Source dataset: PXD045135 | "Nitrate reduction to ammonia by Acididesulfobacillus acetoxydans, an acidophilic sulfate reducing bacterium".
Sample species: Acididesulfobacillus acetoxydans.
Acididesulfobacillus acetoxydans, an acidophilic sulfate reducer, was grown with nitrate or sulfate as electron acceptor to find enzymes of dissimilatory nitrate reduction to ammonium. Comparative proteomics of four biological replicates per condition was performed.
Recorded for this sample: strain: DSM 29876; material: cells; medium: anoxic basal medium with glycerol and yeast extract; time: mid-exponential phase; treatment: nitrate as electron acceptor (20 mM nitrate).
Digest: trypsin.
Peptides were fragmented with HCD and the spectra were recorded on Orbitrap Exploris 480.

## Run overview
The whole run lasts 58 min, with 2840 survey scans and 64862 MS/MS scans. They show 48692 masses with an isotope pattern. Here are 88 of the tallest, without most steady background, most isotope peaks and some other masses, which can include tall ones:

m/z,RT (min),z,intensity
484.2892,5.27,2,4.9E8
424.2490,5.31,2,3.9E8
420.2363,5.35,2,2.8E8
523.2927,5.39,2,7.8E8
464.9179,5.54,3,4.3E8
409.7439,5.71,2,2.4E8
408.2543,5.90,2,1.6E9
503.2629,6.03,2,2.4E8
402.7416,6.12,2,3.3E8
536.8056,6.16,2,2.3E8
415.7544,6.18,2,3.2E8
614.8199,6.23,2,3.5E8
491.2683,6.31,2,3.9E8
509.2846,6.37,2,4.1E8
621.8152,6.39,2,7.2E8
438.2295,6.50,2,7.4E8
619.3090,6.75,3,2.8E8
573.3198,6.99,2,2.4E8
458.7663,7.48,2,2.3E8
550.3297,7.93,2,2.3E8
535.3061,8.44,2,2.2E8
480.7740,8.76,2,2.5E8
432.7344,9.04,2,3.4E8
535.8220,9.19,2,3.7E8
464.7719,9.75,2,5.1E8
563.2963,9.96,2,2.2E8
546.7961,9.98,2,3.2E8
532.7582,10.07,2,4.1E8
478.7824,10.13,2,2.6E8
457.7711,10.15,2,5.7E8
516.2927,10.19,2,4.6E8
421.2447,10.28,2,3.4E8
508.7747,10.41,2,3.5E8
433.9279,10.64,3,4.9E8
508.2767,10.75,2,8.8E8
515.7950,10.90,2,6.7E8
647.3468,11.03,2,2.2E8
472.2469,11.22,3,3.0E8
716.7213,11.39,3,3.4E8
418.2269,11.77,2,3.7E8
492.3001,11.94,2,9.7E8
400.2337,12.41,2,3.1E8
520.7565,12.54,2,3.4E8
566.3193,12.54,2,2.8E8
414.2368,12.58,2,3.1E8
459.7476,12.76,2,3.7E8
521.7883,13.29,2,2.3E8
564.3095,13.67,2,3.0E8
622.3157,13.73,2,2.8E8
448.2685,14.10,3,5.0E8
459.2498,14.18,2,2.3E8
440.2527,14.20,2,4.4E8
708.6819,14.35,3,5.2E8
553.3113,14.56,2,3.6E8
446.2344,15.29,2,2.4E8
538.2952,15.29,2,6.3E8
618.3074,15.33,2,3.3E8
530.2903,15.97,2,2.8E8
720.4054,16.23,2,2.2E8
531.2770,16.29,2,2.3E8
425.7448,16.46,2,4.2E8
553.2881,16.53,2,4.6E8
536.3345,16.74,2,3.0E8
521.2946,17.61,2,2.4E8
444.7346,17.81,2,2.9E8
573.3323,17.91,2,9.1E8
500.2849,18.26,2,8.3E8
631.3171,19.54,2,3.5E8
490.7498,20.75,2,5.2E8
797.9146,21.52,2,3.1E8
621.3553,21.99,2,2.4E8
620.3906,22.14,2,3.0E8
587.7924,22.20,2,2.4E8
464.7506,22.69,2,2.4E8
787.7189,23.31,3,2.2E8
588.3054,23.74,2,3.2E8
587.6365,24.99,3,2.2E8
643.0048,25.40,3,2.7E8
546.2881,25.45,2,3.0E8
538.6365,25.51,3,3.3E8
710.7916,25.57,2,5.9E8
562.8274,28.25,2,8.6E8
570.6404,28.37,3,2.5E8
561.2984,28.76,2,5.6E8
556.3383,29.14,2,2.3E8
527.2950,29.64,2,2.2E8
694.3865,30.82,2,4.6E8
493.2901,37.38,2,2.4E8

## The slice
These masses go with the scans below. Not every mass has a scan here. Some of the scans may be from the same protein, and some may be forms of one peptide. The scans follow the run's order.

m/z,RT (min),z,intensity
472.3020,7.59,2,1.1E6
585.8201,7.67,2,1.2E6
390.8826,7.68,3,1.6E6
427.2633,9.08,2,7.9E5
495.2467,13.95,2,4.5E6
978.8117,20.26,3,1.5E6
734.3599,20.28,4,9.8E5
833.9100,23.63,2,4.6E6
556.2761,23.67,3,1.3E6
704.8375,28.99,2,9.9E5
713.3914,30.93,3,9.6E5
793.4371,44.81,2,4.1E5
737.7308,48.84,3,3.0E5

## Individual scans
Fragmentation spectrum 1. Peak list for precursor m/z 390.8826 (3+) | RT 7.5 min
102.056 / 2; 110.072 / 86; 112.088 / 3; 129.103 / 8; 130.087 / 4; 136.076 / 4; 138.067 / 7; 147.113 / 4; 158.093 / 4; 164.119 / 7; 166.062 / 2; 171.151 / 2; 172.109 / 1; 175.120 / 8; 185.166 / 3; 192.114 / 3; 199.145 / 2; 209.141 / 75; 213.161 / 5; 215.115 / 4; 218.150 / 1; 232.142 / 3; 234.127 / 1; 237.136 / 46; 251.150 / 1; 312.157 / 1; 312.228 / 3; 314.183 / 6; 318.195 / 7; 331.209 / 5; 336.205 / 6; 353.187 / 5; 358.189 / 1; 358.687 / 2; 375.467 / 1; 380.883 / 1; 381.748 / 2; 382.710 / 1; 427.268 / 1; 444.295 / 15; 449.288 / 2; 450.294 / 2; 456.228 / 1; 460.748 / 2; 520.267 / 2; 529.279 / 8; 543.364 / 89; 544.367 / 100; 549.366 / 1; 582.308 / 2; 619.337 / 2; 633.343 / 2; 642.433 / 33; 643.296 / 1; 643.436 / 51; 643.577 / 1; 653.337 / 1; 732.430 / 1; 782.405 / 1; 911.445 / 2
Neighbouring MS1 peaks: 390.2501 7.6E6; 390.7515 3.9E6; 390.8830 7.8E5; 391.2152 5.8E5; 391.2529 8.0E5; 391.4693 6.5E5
Sequence: LHRPEVYEK [99%]
Matched peaks:
y(1): 147.113
y(7)++: 460.748
y(8)++: 529.279
y(8)+++: 353.187
b(2): 251.150
b(5): 633.343
b(6): 732.430
y(1)-H2O: 129.103
y(1)-NH3: 130.087
y(4)-H2O: 520.267
immonium E: 102.056
immonium H: 110.072
immonium R-NH3: 112.088
immonium Y: 136.076
Another precursor seems to contribute: HVVIVGR/2 at m/z 390.25, with y(1) 175.120, y(2) 232.142, b(2) 237.136, y(3) 331.209, b(3) 336.205, y(4) 444.295, b(4) 449.288, y(5) 543.364, y(6) 642.433

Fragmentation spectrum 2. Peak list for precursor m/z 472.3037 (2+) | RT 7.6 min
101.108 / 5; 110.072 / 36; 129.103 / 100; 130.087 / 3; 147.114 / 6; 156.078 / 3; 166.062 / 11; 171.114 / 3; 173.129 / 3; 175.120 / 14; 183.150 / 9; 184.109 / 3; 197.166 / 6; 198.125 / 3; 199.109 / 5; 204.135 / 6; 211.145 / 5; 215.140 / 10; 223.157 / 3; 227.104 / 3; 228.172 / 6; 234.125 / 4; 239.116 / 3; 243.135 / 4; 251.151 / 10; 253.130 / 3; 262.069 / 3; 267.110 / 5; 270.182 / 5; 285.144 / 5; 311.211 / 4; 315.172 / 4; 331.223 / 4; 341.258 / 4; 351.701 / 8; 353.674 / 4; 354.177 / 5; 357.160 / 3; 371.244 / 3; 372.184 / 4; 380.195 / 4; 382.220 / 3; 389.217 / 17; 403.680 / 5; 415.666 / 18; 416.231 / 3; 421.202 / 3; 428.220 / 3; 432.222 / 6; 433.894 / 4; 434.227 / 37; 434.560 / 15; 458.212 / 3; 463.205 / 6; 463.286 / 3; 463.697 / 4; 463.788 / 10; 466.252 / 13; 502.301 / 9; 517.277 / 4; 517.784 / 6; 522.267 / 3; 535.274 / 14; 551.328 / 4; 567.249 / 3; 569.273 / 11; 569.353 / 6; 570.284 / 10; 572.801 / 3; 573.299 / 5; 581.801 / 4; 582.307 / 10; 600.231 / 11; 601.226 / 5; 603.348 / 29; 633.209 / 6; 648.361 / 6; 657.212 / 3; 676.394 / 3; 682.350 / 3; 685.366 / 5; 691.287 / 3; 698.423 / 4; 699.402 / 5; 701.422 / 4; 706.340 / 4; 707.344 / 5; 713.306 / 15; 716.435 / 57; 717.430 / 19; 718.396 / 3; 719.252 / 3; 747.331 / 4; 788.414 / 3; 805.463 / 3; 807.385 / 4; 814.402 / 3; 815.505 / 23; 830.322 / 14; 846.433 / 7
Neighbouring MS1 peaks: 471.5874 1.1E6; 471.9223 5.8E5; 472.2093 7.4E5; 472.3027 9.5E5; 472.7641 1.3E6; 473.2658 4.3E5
Sequence: KVITIGQGK [99%]
Matched peaks:
y(1): 147.114
y(2): 204.135
y(4): 389.217
y(5): 502.301
y(6): 603.348
y(7): 716.435
y(8): 815.505
b(2): 228.172
b(3): 341.258
y(1)-H2O: 129.103
y(1)-NH3: 130.087
y(3)-NH3: 315.172
y(7)-H2O: 698.423
y(7)-NH3: 699.402
b(2)-NH3: 211.145
a(1): 101.108
parent-NH3++: 463.788

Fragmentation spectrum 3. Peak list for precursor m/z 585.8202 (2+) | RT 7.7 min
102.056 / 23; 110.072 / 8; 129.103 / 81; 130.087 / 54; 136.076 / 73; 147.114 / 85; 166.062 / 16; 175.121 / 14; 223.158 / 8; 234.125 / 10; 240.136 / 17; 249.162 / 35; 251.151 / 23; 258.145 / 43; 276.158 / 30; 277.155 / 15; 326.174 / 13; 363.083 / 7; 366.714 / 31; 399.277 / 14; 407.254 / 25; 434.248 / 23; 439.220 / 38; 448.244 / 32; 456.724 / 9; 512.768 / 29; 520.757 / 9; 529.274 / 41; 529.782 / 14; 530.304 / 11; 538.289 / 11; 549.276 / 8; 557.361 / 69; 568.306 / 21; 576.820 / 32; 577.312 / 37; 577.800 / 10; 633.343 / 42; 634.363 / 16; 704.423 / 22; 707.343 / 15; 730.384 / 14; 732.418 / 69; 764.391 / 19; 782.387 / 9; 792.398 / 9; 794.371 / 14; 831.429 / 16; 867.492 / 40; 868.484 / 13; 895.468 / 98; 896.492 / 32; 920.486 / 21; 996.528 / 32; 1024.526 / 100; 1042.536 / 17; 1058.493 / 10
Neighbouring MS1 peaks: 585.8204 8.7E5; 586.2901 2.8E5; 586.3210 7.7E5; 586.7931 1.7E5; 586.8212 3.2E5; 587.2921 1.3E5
The same neutral mass as scan 1, in a different charge state and at about the same time. Recurring here: scan 1's b(2), b(5), b(6), y(1) and y(8)++.
Sequence: LHRPEVYEK [99%]
Matched peaks:
y(1): 147.114
y(2): 276.158
y(3): 439.220
y(4): 538.289
y(6): 764.391
y(7): 920.486
y(8)++: 529.274
b(2): 251.151
b(3): 407.254
b(5): 633.343
b(6): 732.418
b(6)++: 366.714
b(7)++: 448.244
b(8): 1024.526
b(8)++: 512.768
y(1)-H2O: 129.103
y(1)-NH3: 130.087
y(2)-H2O: 258.145
a(2): 223.158
a(6): 704.423
a(8): 996.528
parent-H2O++: 576.820
parent-NH3++: 577.312
internal PEV: 326.174
immonium E: 102.056
immonium H: 110.072
immonium Y: 136.076

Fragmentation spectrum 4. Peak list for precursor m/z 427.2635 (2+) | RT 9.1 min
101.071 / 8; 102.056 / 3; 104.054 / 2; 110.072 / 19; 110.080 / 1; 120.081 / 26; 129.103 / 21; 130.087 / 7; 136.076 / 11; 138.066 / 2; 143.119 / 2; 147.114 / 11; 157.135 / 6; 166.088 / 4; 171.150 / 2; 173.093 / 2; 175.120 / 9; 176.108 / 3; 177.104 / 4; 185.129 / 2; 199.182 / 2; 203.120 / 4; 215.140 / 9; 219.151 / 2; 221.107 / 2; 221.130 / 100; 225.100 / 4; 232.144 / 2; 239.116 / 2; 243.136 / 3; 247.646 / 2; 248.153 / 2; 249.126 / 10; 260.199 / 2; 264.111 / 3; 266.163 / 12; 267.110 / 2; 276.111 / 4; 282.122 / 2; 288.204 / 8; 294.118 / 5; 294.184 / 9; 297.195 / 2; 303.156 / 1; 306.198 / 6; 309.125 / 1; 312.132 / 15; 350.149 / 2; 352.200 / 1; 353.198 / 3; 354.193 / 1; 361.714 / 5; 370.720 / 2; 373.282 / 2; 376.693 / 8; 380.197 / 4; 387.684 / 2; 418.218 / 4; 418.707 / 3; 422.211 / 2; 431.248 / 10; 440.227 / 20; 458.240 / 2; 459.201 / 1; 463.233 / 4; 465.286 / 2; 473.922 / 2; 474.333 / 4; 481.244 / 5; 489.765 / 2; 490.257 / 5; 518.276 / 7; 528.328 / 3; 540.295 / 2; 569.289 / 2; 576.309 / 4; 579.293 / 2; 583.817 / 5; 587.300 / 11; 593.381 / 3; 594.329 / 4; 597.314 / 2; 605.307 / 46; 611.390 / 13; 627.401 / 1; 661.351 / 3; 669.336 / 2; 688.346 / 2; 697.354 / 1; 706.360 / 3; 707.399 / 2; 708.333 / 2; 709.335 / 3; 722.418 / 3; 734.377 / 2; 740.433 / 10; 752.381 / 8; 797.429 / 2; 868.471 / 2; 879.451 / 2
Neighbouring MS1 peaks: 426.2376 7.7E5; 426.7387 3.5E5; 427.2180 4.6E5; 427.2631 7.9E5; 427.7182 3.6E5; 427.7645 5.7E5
Sequence: IEHTLLK [99%]
Matched peaks:
y(1): 147.114
y(2): 260.199
y(3): 373.282
y(4): 474.333
y(5): 611.390
y(5)++: 306.198
y(6): 740.433
y(6)++: 370.720
b(2): 243.136
b(3): 380.197
b(4): 481.244
b(5): 594.329
y(1)-H2O: 129.103
y(1)-NH3: 130.087
y(5)-H2O: 593.381
y(5)-H2O++: 297.195
y(6)-H2O: 722.418
y(6)-H2O++: 361.714
b(4)-H2O: 463.233
b(5)-H2O: 576.309
a(2): 215.140
a(3): 352.200
internal HTLL: 465.286
immonium E: 102.056
immonium H: 110.072
Another precursor seems to contribute: TFSSHKF/2 at m/z 427.22, with y(1) 166.088, b(2) 249.126, y(2) 294.184, y(4) 518.276, y(5) 605.307, b(6) 688.346, y(6) 752.381

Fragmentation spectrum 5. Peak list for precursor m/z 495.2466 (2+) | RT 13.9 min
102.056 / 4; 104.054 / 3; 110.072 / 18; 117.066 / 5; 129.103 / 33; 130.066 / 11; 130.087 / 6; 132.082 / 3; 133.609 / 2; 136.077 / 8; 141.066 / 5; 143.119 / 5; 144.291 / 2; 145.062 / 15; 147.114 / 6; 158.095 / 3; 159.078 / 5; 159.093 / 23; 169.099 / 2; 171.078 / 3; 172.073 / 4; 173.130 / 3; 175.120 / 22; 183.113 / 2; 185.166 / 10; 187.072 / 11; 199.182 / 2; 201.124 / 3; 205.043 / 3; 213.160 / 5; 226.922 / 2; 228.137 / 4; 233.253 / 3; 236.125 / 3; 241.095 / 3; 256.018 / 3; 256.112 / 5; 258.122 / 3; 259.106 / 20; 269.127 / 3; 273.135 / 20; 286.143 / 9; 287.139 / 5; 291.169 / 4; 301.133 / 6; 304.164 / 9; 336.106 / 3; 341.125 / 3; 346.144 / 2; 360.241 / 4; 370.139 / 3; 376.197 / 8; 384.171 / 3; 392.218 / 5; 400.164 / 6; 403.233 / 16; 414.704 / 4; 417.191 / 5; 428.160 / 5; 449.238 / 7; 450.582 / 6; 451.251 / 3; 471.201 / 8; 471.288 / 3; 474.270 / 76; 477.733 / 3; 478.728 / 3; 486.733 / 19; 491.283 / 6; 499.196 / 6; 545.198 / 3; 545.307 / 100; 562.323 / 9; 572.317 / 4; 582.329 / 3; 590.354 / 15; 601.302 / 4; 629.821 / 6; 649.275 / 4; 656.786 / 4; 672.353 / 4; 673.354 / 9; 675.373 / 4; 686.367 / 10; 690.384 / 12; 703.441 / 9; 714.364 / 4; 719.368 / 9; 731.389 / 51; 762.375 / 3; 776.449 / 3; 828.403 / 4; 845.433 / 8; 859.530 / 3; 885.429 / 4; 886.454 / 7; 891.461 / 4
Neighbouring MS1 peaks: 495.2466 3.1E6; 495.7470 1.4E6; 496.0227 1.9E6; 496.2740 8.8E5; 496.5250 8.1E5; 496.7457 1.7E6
Sequence: SGNWAAVER [99%]
Matched peaks:
y(1): 175.120
y(2): 304.164
y(3): 403.233
y(4): 474.270
y(5): 545.307
y(6): 731.389
y(7): 845.433
b(2): 145.062
b(3): 259.106
y(1)-NH3: 158.095
y(2)-NH3: 287.139
y(6)-NH3: 714.364
y(7)-NH3: 828.403
y(7)-NH3++: 414.704
y(8)-NH3: 885.429
b(3)-H2O: 241.095
b(4)-NH3: 428.160
b(5)-NH3: 499.196
a(2): 117.066
parent-NH3++: 486.733
internal GN: 172.073
internal NW-CO: 273.135
internal NW: 301.133
immonium E: 102.056
immonium W: 159.093

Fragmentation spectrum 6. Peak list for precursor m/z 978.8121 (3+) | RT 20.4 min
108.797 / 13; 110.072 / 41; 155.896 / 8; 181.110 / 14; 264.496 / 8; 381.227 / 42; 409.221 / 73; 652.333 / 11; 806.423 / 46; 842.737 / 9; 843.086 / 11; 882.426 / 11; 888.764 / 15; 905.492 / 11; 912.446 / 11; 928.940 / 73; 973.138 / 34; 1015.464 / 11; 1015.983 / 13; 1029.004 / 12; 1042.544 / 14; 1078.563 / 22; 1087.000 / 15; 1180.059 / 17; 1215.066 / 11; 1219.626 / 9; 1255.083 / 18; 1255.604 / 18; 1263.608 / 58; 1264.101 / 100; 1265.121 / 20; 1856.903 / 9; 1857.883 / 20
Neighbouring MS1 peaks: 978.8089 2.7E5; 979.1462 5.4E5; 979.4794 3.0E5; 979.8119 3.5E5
Sequence: SLAHPASVDSIPSSGNQEDHVSMGTIAAR [90%]
Matched peaks:
y(8): 806.423
y(9): 905.492
y(10): 1042.544
y(18): 1856.903
y(18)++: 928.940
y(20)++: 1029.004
y(24)++: 1215.066
y(25)++: 1263.608
b(4): 409.221
b(11): 1078.563
b(20)++: 1015.464
y(25)-NH3++: 1255.083
a(4): 381.227
parent-NH3+++: 973.138
immonium H: 110.072
y(25)++ isotope: 1264.101

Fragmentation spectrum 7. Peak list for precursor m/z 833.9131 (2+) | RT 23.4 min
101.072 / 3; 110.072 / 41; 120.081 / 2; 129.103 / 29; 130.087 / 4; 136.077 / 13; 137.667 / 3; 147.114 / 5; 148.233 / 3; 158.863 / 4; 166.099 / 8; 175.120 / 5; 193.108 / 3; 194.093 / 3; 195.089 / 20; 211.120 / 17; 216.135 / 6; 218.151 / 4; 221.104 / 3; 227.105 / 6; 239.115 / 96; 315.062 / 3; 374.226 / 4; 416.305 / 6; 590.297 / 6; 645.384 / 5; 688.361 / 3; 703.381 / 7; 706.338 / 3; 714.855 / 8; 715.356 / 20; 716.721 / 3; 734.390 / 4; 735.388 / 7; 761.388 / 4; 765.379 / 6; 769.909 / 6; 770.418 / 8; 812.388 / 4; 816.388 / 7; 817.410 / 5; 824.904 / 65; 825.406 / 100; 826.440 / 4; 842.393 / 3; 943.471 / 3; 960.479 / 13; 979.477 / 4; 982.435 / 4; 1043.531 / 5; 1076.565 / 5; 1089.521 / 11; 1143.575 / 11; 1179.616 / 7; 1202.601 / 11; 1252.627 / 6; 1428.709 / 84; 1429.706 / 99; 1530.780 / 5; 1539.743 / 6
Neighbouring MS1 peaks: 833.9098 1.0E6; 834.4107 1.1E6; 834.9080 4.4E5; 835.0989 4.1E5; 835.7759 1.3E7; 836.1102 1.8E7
Sequence: HTPEIEQELSEAAGR [99%]
Matched peaks:
y(1): 175.120
y(6): 590.297
y(7): 703.381
y(9): 960.479
y(10): 1089.521
y(11): 1202.601
y(13): 1428.709
y(13)++: 714.855
y(14)++: 765.379
b(2): 239.115
y(13)-NH3++: 706.338
b(2)-H2O: 221.104
a(2): 211.120
parent-H2O++: 824.904
parent-NH3++: 825.406
internal PE: 227.105
immonium Q: 101.072
immonium H: 110.072
y(13) isotope: 1429.706

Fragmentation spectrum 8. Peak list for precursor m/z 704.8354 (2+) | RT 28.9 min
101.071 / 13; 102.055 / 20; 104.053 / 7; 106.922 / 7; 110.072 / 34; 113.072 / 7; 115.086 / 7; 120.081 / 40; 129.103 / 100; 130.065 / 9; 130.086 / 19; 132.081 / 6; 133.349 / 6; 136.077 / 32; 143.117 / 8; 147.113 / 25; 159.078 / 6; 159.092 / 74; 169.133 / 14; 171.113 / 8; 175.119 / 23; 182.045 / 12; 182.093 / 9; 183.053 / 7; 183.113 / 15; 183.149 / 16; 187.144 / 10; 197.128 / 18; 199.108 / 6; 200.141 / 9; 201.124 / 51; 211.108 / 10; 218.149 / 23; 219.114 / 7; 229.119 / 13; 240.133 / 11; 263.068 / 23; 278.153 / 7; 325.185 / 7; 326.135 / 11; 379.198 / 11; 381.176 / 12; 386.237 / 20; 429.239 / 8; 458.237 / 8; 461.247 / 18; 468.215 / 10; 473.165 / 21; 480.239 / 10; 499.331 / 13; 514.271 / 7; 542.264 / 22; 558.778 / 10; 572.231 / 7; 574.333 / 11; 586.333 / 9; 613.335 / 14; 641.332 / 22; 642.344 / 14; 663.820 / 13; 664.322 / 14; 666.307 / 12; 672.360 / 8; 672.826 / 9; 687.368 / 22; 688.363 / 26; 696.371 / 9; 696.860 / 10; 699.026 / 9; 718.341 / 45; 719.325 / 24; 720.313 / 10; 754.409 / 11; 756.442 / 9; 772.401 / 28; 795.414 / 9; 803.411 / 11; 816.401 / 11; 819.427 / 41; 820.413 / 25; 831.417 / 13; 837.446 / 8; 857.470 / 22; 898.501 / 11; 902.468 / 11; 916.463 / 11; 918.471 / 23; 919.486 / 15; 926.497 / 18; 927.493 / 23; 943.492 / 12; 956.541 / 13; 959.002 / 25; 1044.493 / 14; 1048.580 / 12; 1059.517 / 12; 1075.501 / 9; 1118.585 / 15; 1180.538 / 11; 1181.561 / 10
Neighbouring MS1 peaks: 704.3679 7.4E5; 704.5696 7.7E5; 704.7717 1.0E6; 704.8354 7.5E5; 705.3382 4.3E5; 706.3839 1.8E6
Sequence: EVDM(ox)VMNLGWAK [99%]
Matched peaks:
y(1): 147.113
y(2): 218.149
y(4): 461.247
y(5): 574.333
y(7): 819.427
y(8): 918.471
y(10): 1180.538
b(2): 229.119
y(1)-H2O: 129.103
y(1)-NH3: 130.086
y(2)-H2O: 200.141
b(2)-H2O: 211.108
b(3)-H2O: 326.135
b(4)-H2O: 473.165
b(5)-H2O: 572.231
a(1): 102.055
a(2): 201.124
immonium M: 104.053
immonium W: 159.092
Another precursor seems to contribute: QRQEVLTAWPTGKEVDFDEAVAYQKELPAAK/5 at m/z 704.37, with y(4) 386.237, b(4) 542.264, b(5) 641.332, b(8) 926.497

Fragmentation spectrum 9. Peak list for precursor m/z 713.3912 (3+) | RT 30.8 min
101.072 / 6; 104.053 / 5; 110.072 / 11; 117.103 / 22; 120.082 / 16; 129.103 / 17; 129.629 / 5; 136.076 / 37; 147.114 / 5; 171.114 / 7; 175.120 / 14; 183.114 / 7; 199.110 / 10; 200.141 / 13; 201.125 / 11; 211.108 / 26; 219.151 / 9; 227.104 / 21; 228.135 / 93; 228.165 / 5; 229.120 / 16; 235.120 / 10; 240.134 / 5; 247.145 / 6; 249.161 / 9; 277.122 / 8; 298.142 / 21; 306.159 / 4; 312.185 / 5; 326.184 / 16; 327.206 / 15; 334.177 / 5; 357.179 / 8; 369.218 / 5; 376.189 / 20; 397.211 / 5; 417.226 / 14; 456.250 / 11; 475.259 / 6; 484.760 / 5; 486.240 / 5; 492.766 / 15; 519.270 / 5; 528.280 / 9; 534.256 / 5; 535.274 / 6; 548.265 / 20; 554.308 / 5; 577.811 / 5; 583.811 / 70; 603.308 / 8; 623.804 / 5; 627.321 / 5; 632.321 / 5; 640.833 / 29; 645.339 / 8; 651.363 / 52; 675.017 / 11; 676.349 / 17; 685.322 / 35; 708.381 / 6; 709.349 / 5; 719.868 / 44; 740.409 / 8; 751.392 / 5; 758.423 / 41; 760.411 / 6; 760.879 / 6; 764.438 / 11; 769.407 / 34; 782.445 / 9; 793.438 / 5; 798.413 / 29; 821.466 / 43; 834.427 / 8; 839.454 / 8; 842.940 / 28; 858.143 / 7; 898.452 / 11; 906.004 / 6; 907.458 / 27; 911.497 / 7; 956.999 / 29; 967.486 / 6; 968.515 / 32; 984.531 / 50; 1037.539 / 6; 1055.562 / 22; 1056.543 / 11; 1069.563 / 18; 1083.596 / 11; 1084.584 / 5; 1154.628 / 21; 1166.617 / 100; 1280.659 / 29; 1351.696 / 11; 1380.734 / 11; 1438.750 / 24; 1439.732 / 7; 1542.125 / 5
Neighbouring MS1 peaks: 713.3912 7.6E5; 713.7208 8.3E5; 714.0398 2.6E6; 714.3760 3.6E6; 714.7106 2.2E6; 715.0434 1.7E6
Sequence: HPAPELLPEAVYGLPELHR [99%]
Matched peaks:
y(1): 175.120
y(2): 312.185
y(4): 554.308
y(5): 651.363
y(5)++: 326.184
y(6): 764.438
y(7): 821.466
y(9): 1083.596
y(12): 1380.734
b(2): 235.120
b(3): 306.159
b(6): 645.339
b(7): 758.423
b(9): 984.531
b(9)++: 492.766
b(10): 1055.562
b(10)++: 528.280
b(11): 1154.628
b(11)++: 577.811
b(6)-H2O: 627.321
b(7)-H2O: 740.409
b(10)-H2O: 1037.539
b(10)-H2O++: 519.270
internal APE: 298.142
internal AVY: 334.177
internal PEAV: 397.211
immonium H: 110.072
immonium Y: 136.076
Another precursor seems to contribute: VQVEFVSANPTGLLHMGNAR/3 at m/z 714.04, with b(2) 228.135, b(3) 327.206, y(4) 417.226, b(4) 456.250, y(5) 548.265, y(6) 685.322, y(7) 798.413, y(8) 911.497, y(9) 968.515, y(10) 1069.563, y(11) 1166.617, y(12) 1280.659, y(13) 1351.696

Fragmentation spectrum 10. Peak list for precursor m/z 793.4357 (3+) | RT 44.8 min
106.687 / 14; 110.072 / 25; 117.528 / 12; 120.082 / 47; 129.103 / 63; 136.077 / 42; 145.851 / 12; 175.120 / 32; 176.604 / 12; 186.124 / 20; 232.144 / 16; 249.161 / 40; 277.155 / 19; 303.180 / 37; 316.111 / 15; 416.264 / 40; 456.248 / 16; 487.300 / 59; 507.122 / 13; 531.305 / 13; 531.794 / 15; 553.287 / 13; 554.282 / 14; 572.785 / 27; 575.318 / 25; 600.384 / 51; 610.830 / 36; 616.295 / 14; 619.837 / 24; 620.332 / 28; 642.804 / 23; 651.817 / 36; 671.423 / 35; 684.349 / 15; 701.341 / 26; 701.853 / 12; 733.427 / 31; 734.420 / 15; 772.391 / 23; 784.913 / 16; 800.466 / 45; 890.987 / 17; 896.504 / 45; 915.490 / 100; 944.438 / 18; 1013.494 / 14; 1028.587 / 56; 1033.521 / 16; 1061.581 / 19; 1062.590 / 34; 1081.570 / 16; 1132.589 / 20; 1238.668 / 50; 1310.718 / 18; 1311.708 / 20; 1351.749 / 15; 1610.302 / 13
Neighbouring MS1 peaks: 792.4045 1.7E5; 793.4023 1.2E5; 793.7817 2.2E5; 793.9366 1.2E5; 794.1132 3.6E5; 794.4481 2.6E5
Sequence: unassigned
Several fragments fit a peptide of similar m/z: IGLVNHVYPSSALLDEALALAGR/3 at m/z 793.78, with y(1) 175.120, y(3) 303.180, y(4) 416.264, y(5) 487.300, y(6) 600.384, y(7) 671.423, y(8) 800.466, b(8) 896.504, y(9) 915.490

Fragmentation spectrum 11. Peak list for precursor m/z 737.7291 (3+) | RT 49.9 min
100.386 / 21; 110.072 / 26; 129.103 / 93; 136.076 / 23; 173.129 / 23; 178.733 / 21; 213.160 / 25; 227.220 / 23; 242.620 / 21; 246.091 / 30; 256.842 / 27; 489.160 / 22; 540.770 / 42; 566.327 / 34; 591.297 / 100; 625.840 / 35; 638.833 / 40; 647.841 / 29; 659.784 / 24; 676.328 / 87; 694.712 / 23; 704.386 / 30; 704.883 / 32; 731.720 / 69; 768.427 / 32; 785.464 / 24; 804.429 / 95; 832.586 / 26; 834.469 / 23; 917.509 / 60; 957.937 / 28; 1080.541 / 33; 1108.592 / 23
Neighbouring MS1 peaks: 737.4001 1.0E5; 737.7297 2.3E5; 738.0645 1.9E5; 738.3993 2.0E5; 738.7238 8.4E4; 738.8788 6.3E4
Sequence: MNLADRIEHTLLKAEATER [90%]
Matched peaks:
y(6): 676.328
y(7): 804.429
y(8): 917.509
y(10)++: 566.327
b(2): 246.091
b(9): 1080.541
b(9)++: 540.770
b(10)++: 591.297
b(11)++: 647.841
b(12)++: 704.386
b(13)++: 768.427
y(11)-H2O++: 625.840
b(11)-H2O++: 638.833
parent-H2O+++: 731.720
immonium H: 110.072
b(12)++ isotope: 704.883

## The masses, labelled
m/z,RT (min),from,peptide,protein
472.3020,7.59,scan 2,KVITIGQGK,hutH
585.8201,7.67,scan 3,LHRPEVYEK,argC
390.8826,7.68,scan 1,LHRPEVYEK,argC
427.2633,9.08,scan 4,IEHTLLK,deoC
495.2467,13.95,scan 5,SGNWAAVER,deoC
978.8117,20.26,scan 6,SLAHPASVDSIPSSGNQEDHVSMGTIAAR,hutH
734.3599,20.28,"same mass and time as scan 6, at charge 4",SLAHPASVDSIPSSGNQEDHVSMGTIAAR,hutH
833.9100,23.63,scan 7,HTPEIEQELSEAAGR,argC
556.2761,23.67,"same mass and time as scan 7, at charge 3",HTPEIEQELSEAAGR,argC
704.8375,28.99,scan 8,EVDM(ox)VMNLGWAK,deoC
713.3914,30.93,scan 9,HPAPELLPEAVYGLPELHR,argC
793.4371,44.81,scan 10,no label,-
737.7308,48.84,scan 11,MNLADRIEHTLLKAEATER,deoC

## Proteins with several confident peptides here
- Scans 1, 3, 7 and 9: 3 peptides of N-acetyl-gamma-glutamyl-phosphate reductase (argC, A0A8S0Y235). These scans cover residues 100-108, 114-132 and 207-221 of its 342 residues.
- Scans 2 and 6: 2 peptides of Histidine ammonia-lyase (hutH, A0A8S0WEK6). These scans cover residues 7-15 and 402-430 of its 520 residues.
- Scans 4, 5, 8 and 11: 4 peptides of Deoxyribose-phosphate aldolase (deoC, A0A8S0Y0U5). These scans cover residues 1-19 and 87-107 of its 214 residues.